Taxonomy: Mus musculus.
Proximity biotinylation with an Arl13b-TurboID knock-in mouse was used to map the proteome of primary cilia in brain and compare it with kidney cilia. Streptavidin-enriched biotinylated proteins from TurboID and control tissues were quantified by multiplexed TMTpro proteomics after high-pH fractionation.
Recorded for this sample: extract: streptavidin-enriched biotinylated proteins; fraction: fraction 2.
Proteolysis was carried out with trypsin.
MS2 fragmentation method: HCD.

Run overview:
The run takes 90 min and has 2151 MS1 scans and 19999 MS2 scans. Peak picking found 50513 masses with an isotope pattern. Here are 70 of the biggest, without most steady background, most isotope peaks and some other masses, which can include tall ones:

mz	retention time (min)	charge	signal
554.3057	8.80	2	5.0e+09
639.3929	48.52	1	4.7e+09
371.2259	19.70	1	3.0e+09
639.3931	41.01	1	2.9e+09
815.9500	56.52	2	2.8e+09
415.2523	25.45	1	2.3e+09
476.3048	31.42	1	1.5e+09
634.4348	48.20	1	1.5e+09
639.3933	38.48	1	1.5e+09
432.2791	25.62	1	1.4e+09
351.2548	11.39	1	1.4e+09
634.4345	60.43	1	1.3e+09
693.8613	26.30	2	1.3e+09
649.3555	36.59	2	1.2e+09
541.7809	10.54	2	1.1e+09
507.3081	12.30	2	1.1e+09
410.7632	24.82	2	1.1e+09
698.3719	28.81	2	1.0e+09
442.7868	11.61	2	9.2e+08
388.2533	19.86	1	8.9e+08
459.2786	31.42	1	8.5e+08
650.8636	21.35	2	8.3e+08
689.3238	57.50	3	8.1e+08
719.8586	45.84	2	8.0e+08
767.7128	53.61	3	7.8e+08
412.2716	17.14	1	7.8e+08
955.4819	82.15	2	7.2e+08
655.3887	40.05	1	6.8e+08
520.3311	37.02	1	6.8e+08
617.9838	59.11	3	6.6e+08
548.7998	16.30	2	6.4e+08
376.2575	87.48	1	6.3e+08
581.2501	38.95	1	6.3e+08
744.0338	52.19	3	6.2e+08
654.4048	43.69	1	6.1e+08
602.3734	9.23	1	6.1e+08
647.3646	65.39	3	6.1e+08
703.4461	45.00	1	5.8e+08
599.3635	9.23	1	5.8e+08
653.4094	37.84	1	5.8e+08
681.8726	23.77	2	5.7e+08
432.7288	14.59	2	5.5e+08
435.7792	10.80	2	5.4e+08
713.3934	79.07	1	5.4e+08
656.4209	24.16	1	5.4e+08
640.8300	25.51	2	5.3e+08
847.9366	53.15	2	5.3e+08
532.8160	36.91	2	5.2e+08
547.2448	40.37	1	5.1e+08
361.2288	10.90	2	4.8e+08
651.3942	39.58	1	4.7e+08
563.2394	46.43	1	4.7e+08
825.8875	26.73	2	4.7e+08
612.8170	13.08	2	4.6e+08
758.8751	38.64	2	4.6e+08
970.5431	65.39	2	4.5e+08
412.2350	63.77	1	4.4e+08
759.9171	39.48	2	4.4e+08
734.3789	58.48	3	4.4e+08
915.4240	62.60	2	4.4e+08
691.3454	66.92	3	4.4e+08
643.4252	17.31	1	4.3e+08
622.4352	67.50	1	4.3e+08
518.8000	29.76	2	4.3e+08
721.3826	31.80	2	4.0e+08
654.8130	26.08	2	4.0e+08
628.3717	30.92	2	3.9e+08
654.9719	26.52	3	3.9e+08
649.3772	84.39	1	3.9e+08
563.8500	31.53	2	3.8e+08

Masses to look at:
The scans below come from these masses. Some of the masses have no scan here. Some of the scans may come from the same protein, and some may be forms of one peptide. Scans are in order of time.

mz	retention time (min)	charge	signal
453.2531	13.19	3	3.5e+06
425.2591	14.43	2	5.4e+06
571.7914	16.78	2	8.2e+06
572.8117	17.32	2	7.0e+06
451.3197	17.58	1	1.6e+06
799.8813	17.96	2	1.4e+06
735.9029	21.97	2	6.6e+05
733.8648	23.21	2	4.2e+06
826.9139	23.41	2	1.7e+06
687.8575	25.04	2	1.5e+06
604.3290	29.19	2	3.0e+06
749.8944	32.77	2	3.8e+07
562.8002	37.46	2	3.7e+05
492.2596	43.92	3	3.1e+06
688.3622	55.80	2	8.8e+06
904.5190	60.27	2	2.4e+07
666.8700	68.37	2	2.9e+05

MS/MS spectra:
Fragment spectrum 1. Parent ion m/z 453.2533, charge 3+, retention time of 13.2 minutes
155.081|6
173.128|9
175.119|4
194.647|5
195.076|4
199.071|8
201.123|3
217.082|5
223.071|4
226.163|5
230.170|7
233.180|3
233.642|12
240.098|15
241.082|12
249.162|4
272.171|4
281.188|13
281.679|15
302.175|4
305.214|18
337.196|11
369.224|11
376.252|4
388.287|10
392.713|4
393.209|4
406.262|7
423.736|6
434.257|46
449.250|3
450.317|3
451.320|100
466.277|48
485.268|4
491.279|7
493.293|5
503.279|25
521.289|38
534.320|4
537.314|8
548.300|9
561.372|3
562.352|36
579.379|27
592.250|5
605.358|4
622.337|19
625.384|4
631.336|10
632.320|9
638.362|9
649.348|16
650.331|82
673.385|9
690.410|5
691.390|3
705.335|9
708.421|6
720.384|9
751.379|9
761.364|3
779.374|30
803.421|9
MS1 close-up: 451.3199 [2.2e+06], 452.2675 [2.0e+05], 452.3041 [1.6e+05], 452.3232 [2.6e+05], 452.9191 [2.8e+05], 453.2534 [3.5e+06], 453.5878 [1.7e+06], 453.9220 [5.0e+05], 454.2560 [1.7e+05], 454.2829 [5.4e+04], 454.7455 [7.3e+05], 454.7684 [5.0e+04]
Top candidate: [+304.2071]-ADGTATAPPPR, 99%
Fragment ions: 175.12 y1, 272.17 y2, 369.22 y3, 466.28 y4, 233.64 y4²⁺, 537.31 y5, 638.36 y6, 376.25 b1, 491.28 b2, 548.30 b3, 649.35 b4, 720.38 b5, 449.25 y4-NH3, 691.39 y7-H2O, 631.34 b4-H2O, 803.42 b6-H2O, 305.21 intact tag

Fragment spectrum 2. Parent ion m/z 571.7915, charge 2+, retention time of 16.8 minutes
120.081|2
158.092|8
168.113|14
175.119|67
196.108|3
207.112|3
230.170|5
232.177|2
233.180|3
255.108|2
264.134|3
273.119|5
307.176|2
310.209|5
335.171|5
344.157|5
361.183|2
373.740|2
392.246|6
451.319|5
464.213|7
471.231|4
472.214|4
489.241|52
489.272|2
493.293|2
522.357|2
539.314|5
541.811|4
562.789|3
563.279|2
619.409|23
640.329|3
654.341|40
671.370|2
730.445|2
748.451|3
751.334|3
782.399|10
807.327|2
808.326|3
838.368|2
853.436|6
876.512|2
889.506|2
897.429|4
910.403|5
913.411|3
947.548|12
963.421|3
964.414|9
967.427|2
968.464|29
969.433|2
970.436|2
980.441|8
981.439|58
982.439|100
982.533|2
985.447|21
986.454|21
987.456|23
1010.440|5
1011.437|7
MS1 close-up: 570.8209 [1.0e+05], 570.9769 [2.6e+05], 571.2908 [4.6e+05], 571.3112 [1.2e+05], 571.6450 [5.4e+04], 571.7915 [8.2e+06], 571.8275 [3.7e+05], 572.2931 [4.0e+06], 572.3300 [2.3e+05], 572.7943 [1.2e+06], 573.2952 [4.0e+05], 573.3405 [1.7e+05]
Top candidate: [+304.2071]-SFDQADR, 99%
Fragment ions: 175.12 y1, 361.18 y3, 489.24 y4, 751.33 y6, 392.25 b1, 539.31 b2, 654.34 b3, 782.40 b4, 853.44 b5, 968.46 b6, 158.09 y1-NH3, 273.12 y2-NH3, 344.16 y3-NH3, 471.23 y4-H2O, 472.21 y4-NH3, 562.79 prec-H2O²⁺, 563.28 prec-NH3²⁺, 120.08 immonium F

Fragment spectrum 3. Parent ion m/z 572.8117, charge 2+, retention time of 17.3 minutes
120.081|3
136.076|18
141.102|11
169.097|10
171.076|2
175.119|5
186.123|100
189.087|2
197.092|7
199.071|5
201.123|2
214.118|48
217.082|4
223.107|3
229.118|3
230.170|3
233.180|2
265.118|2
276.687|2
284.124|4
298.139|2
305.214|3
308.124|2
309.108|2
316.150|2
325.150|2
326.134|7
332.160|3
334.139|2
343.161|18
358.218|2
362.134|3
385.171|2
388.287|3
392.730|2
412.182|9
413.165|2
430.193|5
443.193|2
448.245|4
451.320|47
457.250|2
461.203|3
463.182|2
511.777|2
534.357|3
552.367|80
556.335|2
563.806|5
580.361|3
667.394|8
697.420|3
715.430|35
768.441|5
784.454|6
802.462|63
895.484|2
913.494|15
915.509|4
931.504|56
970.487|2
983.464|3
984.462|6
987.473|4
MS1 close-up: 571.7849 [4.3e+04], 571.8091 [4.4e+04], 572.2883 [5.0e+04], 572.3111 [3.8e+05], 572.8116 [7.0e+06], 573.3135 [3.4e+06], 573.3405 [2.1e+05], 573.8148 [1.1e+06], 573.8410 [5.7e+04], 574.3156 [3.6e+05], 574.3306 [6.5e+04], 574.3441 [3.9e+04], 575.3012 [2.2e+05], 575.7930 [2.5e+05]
Top candidate: NVESYTK[+304.2071], 99%
Fragment ions: 451.32 y1, 552.37 y2, 715.43 y3, 802.46 y4, 931.50 y5, 214.12 b2, 343.16 b3, 430.19 b4, 534.36 y2-H2O, 697.42 y3-H2O, 784.45 y4-H2O, 392.73 y4-H2O²⁺, 913.49 y5-H2O, 457.25 y5-H2O²⁺, 197.09 b2-NH3, 325.15 b3-H2O, 326.13 b3-NH3, 412.18 b4-H2O, 413.17 b4-NH3, 186.12 a2, 563.81 prec-H2O²⁺, 189.09 internal-ES-CO, 199.07 internal-ES-H2O, 201.12 internal-VE-CO, 217.08 internal-ES, 229.12 internal-VE, 265.12 internal-YT, 298.14 internal-VES-H2O, 316.15 internal-VES, 136.08 immonium Y, 305.21 intact tag

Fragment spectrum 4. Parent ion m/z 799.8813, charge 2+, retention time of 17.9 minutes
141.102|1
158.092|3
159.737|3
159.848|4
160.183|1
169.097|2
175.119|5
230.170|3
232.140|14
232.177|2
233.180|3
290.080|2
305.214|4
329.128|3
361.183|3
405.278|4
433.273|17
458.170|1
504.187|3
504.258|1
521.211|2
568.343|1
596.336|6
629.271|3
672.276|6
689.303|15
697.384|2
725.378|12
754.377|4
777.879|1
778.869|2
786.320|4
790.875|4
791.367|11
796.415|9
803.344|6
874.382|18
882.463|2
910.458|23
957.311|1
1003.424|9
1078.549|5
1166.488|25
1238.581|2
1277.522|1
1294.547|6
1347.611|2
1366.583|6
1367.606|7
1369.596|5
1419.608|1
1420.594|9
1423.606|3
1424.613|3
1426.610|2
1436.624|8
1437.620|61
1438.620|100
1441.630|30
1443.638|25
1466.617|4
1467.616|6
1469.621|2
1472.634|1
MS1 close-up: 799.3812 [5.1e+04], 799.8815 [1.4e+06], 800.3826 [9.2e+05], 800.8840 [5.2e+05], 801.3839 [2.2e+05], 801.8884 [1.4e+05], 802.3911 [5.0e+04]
Top candidate: [+304.2071]-QYEANPAC[+57.0215]EGR, 99%
Fragment ions: 175.12 y1, 232.14 y2, 361.18 y3, 521.21 y4, 689.30 y6, 803.34 y7, 874.38 y8, 1003.42 y9, 1166.49 y10, 433.27 b1, 596.34 b2, 725.38 b3, 796.42 b4, 910.46 b5, 1078.55 b7, 1238.58 b8, 158.09 y1-NH3, 504.19 y4-NH3, 672.28 y6-NH3, 786.32 y7-NH3, 405.28 a1, 568.34 a2, 697.38 a3, 882.46 a5, 790.88 prec-H2O²⁺, 791.37 prec-NH3²⁺, 141.10 internal-PA-CO, 169.10 internal-PA, 290.08 internal-C[+57.0215]E, 329.13 internal-PAC[+57.0215], 458.17 internal-PAC[+57.0215]E, 305.21 intact tag

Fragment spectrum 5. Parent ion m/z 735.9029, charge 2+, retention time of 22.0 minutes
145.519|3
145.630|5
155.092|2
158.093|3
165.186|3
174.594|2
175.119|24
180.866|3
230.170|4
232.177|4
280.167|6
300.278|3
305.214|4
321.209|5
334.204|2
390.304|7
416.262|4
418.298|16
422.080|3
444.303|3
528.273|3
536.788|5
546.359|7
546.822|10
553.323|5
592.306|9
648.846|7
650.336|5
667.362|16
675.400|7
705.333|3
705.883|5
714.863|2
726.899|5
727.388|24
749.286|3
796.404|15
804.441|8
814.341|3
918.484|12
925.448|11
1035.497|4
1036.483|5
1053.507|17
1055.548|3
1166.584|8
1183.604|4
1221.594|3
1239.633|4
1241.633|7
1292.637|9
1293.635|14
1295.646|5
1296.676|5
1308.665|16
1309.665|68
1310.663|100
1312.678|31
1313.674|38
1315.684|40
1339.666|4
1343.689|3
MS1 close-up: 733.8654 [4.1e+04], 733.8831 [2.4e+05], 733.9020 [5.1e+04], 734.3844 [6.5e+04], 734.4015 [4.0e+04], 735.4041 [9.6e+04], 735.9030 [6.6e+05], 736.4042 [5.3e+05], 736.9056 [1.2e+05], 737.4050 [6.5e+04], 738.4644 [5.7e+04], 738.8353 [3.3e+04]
Top candidate: [+304.2071]-LQEENHQLR, 99%
Fragment ions: 175.12 y1, 416.26 y3, 553.32 y4, 667.36 y5, 796.40 y6, 925.45 y7, 1053.51 y8, 418.30 b1, 546.36 b2, 675.40 b3, 804.44 b4, 918.48 b5, 1055.55 b6, 528.27 b6²⁺, 1183.60 b7, 592.31 b7²⁺, 1296.68 b8, 648.85 b8²⁺, 158.09 y1-NH3, 650.34 y5-NH3, 1035.50 y8-H2O, 1036.48 y8-NH3, 1166.58 b7-NH3, 390.30 a1, 726.90 prec-H2O²⁺, 727.39 prec-NH3²⁺, 305.21 intact tag

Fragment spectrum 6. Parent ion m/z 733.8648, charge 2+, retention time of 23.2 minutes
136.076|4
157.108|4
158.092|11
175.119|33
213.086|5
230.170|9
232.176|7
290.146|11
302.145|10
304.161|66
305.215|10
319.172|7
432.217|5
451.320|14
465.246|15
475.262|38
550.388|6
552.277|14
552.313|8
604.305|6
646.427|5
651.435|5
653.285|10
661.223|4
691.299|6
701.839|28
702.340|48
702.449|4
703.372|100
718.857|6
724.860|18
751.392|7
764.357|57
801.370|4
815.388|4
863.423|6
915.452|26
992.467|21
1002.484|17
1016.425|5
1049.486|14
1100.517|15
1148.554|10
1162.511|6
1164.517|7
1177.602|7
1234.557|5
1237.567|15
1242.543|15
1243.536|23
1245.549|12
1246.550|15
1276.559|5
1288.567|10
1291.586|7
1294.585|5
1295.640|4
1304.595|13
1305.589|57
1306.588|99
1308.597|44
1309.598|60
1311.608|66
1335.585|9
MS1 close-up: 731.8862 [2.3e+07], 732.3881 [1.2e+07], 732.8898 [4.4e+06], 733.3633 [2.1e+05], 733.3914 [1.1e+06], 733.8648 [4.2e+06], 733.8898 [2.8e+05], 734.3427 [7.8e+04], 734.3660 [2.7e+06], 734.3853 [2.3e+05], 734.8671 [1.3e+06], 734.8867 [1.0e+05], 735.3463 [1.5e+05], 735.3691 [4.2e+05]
Top candidate: [+304.2071]-C[+57.0215]SPDVEGVSGR, 99%
Fragment ions: 175.12 y1, 319.17 y3, 475.26 y5, 604.31 y6, 703.37 y7, 915.45 y9, 1002.48 y10, 465.25 b1, 552.28 b2, 764.36 b4, 863.42 b5, 992.47 b6, 1049.49 b7, 1148.55 b8, 157.11 y1-H2O, 158.09 y1-NH3, 302.15 y3-NH3, 801.37 y8-NH3, 724.86 prec-H2O²⁺, 305.22 intact tag

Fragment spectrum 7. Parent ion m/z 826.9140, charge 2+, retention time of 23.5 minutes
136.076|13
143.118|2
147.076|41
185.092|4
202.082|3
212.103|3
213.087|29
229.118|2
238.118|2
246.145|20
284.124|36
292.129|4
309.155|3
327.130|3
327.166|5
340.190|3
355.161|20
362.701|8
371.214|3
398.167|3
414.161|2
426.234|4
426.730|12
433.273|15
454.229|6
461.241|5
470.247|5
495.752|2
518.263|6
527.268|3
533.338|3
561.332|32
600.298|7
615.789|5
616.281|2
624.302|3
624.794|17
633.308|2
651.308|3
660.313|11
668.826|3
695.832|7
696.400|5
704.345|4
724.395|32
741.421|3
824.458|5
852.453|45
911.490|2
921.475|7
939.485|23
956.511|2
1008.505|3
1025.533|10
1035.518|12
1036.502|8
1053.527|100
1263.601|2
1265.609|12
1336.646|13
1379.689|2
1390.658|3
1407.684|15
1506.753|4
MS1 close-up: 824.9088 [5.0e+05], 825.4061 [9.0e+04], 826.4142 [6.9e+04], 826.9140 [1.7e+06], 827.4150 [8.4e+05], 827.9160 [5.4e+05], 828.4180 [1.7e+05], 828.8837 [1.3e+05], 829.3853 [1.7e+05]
Top candidate: [+304.2071]-QQYQSNPDAAVQ, 99%
Fragment ions: 147.08 y1, 246.15 y2, 600.30 y6, 433.27 b1, 561.33 b2, 724.40 b3, 852.45 b4, 939.49 b5, 1053.53 b6, 1265.61 b8, 1336.65 b9, 1407.68 b10, 1506.75 b11, 229.12 y2-NH3, 921.48 b5-H2O, 1035.52 b6-H2O, 1036.50 b6-NH3, 1390.66 b10-NH3, 533.34 a2, 696.40 a3, 824.46 a4, 911.49 a5, 1025.53 a6, 1379.69 a10, 185.09 internal-PD-CO, 202.08 internal-SN, 212.10 internal-NP, 213.09 internal-PD, 284.12 internal-PDA, 292.13 internal-QY, 327.13 internal-NPD, 355.16 internal-PDAA, 398.17 internal-NPDA, 414.16 internal-SNPD, 454.23 internal-PDAAV, 136.08 immonium Y

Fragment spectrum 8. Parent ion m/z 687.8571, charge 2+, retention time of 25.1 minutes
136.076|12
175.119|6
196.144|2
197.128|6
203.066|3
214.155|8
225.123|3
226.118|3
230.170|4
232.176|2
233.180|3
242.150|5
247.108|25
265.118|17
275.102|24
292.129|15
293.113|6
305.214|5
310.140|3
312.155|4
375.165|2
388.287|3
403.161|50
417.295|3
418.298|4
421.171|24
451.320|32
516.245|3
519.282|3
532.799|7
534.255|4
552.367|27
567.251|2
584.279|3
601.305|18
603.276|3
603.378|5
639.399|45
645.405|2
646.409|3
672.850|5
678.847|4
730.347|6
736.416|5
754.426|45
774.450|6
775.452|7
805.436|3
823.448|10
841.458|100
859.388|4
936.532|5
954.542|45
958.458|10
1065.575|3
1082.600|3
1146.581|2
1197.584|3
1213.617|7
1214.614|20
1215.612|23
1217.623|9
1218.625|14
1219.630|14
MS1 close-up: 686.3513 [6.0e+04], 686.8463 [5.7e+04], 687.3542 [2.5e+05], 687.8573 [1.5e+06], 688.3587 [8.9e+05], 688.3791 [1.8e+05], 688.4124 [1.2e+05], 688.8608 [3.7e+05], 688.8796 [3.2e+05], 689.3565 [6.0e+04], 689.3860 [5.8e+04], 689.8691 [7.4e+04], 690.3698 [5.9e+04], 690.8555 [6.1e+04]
Top candidate: EYQLSDSTK[+304.2071], 99%
Fragment ions: 451.32 y1, 552.37 y2, 639.40 y3, 754.43 y4, 841.46 y5, 954.54 y6, 1082.60 y7, 293.11 b2, 421.17 b3, 534.26 b4, 736.42 y4-H2O, 823.45 y5-H2O, 936.53 y6-H2O, 1065.58 y7-NH3, 532.80 y7-H2O²⁺, 275.10 b2-H2O, 403.16 b3-H2O, 516.25 b4-H2O, 603.28 b5-H2O, 265.12 a2, 678.85 prec-H2O²⁺, 203.07 internal-SD, 214.16 internal-QL-CO, 242.15 internal-QL, 292.13 internal-YQ, 136.08 immonium Y, 305.21 intact tag

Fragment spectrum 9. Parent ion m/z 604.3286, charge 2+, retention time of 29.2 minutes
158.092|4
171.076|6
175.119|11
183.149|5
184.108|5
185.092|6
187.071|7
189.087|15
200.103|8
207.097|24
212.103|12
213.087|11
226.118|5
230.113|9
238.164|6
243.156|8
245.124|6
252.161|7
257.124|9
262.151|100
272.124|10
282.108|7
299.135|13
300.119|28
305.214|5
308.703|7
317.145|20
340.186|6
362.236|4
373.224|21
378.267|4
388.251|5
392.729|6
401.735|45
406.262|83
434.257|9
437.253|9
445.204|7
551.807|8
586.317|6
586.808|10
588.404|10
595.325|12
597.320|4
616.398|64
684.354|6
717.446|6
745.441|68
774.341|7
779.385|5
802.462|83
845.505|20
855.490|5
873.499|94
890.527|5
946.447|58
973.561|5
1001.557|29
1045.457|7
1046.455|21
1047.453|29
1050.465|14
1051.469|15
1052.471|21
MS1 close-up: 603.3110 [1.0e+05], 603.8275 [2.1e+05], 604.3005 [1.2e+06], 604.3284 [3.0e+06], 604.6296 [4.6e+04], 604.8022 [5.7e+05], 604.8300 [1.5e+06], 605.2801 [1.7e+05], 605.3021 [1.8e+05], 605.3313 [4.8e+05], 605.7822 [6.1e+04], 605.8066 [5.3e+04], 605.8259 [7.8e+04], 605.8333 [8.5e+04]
Top candidate: [+304.2071]-TPLEGAQTS, 99%
Fragment ions: 207.10 y2, 406.26 b1, 616.40 b3, 745.44 b4, 802.46 b5, 873.50 b6, 1001.56 b7, 189.09 y2-H2O, 317.15 y3-H2O, 445.20 y5-H2O, 855.49 b6-H2O, 378.27 a1, 588.40 a3, 717.45 a4, 845.51 a6, 973.56 a7, 595.33 prec-H2O²⁺, 187.07 internal-EG, 200.10 internal-AQ, 212.10 internal-QT-H2O, 230.11 internal-QT, 257.12 internal-GAQ, 340.19 internal-PLE, 305.21 intact tag

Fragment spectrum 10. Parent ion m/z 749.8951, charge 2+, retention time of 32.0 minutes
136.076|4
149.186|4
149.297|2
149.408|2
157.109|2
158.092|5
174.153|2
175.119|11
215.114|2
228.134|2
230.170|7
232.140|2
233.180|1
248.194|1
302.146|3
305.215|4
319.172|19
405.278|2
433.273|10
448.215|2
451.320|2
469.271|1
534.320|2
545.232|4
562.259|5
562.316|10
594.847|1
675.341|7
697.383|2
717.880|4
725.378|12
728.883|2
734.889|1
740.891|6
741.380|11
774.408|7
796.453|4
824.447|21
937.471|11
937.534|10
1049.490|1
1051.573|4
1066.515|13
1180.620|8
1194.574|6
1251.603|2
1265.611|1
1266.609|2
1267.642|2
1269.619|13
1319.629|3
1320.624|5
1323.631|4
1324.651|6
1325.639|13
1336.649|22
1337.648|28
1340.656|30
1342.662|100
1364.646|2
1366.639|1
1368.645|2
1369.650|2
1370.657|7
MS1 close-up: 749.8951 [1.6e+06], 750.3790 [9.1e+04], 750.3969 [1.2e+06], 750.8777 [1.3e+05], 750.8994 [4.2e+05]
Top candidate: [+304.2071]-QEYVLNESGR, 99%
Fragment ions: 175.12 y1, 232.14 y2, 319.17 y3, 448.22 y4, 562.26 y5, 675.34 y6, 774.41 y7, 937.47 y8, 1066.52 y9, 433.27 b1, 562.32 b2, 725.38 b3, 824.45 b4, 937.53 b5, 1051.57 b6, 1180.62 b7, 1267.64 b8, 157.11 y1-H2O, 158.09 y1-NH3, 215.11 y2-NH3, 302.15 y3-NH3, 545.23 y5-NH3, 1049.49 y9-NH3, 405.28 a1, 534.32 a2, 697.38 a3, 796.45 a4, 740.89 prec-H2O²⁺, 741.38 prec-NH3²⁺, 228.13 internal-LN, 136.08 immonium Y, 305.22 intact tag

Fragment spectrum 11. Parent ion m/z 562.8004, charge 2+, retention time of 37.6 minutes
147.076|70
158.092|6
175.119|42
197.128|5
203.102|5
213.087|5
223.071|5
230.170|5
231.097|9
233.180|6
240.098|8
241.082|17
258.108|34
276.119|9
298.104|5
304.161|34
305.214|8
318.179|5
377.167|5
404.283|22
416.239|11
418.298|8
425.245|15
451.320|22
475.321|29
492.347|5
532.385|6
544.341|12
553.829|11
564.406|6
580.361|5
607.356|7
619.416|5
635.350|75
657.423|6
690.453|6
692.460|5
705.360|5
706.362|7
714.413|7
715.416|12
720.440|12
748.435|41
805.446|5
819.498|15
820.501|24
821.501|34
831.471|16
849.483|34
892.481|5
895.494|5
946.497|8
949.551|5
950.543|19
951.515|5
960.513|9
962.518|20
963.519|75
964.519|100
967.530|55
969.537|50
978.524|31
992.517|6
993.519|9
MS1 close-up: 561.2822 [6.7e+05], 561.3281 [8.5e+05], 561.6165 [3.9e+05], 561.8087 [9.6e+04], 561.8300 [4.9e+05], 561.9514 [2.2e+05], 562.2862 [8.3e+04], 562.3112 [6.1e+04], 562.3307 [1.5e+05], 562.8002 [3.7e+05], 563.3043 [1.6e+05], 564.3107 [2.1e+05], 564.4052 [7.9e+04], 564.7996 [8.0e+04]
Top candidate: [+304.2071]-VAC[+57.0215]ITEQ, 99%
Fragment ions: 147.08 y1, 276.12 y2, 377.17 y3, 404.28 b1, 475.32 b2, 635.35 b3, 748.44 b4, 849.48 b5, 978.52 b6, 258.11 y2-H2O, 831.47 b5-H2O, 960.51 b6-H2O, 607.36 a3, 720.44 a4, 305.21 intact tag

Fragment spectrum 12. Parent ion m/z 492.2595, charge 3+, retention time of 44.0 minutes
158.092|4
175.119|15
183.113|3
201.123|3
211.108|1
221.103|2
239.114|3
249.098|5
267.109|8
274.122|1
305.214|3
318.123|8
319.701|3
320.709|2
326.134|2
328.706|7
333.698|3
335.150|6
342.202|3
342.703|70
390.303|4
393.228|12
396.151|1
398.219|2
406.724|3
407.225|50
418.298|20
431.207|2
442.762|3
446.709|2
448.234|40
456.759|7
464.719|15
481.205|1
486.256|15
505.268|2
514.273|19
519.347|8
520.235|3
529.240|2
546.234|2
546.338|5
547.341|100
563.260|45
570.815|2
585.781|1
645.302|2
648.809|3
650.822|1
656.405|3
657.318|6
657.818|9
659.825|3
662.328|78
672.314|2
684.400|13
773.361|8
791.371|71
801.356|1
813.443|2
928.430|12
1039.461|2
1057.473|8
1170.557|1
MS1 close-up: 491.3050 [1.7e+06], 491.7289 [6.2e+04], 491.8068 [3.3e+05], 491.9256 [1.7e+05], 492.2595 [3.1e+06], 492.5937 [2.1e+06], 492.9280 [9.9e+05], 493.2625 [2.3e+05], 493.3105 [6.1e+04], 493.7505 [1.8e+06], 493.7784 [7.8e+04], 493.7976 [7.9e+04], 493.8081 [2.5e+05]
Top candidate: [+304.2071]-LEHEVDLC[+57.0215]R, 99%
Fragment ions: 175.12 y1, 335.15 y2, 448.23 y3, 563.26 y4, 662.33 y5, 791.37 y6, 928.43 y7, 464.72 y7²⁺, 1057.47 y8, 529.24 y8²⁺, 418.30 b1, 547.34 b2, 684.40 b3, 342.70 b3²⁺, 813.44 b4, 407.23 b4²⁺, 456.76 b5²⁺, 514.27 b6²⁺, 570.82 b7²⁺, 158.09 y1-NH3, 318.12 y2-NH3, 431.21 y3-NH3, 546.23 y4-NH3, 645.30 y5-NH3, 773.36 y6-H2O, 1039.46 y8-H2O, 520.24 y8-H2O²⁺, 333.70 b3-H2O²⁺, 398.22 b4-H2O²⁺, 505.27 b6-H2O²⁺, 390.30 a1, 519.35 a2, 656.41 a3, 486.26 prec-H2O³⁺, 239.11 internal-EH-CO, 249.10 internal-EH-H2O, 267.11 internal-EH, 274.12 internal-LC[+57.0215], 396.15 internal-EHE, 481.21 internal-HEVD, 305.21 intact tag

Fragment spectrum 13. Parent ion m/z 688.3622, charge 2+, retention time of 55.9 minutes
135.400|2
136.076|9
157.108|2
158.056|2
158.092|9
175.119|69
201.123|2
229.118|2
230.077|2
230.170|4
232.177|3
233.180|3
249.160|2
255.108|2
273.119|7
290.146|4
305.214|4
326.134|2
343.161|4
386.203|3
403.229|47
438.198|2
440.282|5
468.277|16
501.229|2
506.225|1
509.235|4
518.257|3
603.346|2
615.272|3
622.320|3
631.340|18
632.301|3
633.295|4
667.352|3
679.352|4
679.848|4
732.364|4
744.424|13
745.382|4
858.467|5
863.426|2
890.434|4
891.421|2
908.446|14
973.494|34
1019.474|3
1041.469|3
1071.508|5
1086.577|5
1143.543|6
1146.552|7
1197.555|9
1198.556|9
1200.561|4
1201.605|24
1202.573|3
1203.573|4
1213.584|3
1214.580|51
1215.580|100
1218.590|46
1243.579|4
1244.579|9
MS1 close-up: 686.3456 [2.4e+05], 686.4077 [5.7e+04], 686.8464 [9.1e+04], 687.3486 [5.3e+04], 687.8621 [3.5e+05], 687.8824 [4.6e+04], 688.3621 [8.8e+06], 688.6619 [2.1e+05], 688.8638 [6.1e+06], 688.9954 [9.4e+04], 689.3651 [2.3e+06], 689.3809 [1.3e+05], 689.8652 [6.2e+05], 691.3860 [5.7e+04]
Top candidate: [+304.2071]-YYLNDLDR, 99%
Fragment ions: 175.12 y1, 290.15 y2, 403.23 y3, 518.26 y4, 632.30 y5, 745.38 y6, 908.45 y7, 468.28 b1, 631.34 b2, 744.42 b3, 858.47 b4, 973.49 b5, 1086.58 b6, 1201.61 b7, 157.11 y1-H2O, 158.09 y1-NH3, 273.12 y2-NH3, 386.20 y3-NH3, 501.23 y4-NH3, 615.27 y5-NH3, 890.43 y7-H2O, 891.42 y7-NH3, 440.28 a1, 603.35 a2, 679.35 prec-H2O²⁺, 679.85 prec-NH3²⁺, 201.12 internal-DL-CO, 229.12 internal-DL, 230.08 internal-ND, 343.16 internal-LND, 506.23 internal-YLND, 136.08 immonium Y, 305.21 intact tag

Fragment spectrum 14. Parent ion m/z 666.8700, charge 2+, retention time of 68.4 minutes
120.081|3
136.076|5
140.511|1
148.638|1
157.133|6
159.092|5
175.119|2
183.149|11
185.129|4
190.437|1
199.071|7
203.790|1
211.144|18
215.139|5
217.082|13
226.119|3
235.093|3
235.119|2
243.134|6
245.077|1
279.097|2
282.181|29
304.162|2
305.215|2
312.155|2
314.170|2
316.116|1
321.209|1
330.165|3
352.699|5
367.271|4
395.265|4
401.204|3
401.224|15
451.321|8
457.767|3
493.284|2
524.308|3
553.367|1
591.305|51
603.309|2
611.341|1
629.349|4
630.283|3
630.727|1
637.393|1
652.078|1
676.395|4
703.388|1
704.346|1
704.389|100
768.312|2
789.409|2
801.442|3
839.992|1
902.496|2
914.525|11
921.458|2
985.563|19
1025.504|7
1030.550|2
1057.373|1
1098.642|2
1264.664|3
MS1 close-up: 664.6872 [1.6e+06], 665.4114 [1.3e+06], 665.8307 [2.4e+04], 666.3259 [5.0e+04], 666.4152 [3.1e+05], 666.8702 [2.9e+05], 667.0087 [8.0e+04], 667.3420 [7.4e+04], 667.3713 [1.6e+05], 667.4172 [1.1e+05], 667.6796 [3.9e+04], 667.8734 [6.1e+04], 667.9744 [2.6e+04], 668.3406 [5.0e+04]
Top candidate: [+304.2071]-GNDIPLALES, 99%
Fragment ions: 235.09 y2, 629.35 y6, 591.31 b3, 704.39 b4, 801.44 b5, 914.53 b6, 985.56 b7, 1098.64 b8, 217.08 y2-H2O, 330.17 y3-H2O, 401.20 y4-H2O, 611.34 y6-H2O, 676.40 a4, 157.13 internal-LA-CO, 183.15 internal-IP-CO, 185.13 internal-LA, 211.14 internal-IP, 215.14 internal-LE-CO, 243.13 internal-LE, 282.18 internal-PLA, 314.17 internal-ALE, 395.27 internal-IPLA, 524.31 internal-PLALE, 305.22 intact tag

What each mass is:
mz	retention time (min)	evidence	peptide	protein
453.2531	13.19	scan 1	[+304.2071]-ADGTATAPPPR	Huwe1
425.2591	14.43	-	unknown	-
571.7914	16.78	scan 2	[+304.2071]-SFDQADR	Huwe1
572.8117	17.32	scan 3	NVESYTK[+304.2071]	Rpn1
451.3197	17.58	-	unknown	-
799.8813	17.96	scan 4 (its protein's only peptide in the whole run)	[+304.2071]-QYEANPAC[+57.0215]EGR	Rasgrf2 (rests on one peptide)
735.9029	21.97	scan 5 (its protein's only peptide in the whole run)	[+304.2071]-LQEENHQLR	Rufy2 (rests on one peptide)
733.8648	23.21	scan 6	[+304.2071]-C[+57.0215]SPDVEGVSGR	Rdh14
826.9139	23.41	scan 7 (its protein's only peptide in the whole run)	[+304.2071]-QQYQSNPDAAVQ	Pdpk1 (rests on one peptide)
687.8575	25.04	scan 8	EYQLSDSTK[+304.2071]	Gnaq
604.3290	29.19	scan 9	[+304.2071]-TPLEGAQTS	Rdh14
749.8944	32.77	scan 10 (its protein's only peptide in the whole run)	[+304.2071]-QEYVLNESGR	Tgm1 (rests on one peptide)
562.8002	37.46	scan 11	[+304.2071]-VAC[+57.0215]ITEQ	Rpn1
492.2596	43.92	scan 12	[+304.2071]-LEHEVDLC[+57.0215]R	Huwe1
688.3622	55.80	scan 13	[+304.2071]-YYLNDLDR	Gnaq (or a close relative)
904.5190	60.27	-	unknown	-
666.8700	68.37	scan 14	[+304.2071]-GNDIPLALES	Huwe1

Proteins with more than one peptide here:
- Scans 1, 2, 12 and 14: 4 peptides of E3 ubiquitin-protein ligase HUWE1 (Huwe1, Q7TMY8). These scans cover residues 460-468, 707-717, 1719-1728 and 4290-4296 of its 4377 residues.
- Scans 3 and 11: 2 peptides of Dolichyl-diphosphooligosaccharide--protein glycosyltransferase subunit 1 (Rpn1, Q91YQ5). These scans cover residues 182-188 and 476-482 of its 608 residues.
- Scans 6 and 9: 2 peptides of Retinol dehydrogenase 14 (Rdh14, Q9ERI6). These scans cover residues 276-284 and 289-299 of its 334 residues.
- Scans 8 and 13: 2 peptides of Guanine nucleotide-binding protein G(q) subunit alpha (Gnaq, P21279). These scans cover residues 150-166 of its 359 residues. 1 of the peptides could also come from a close relative.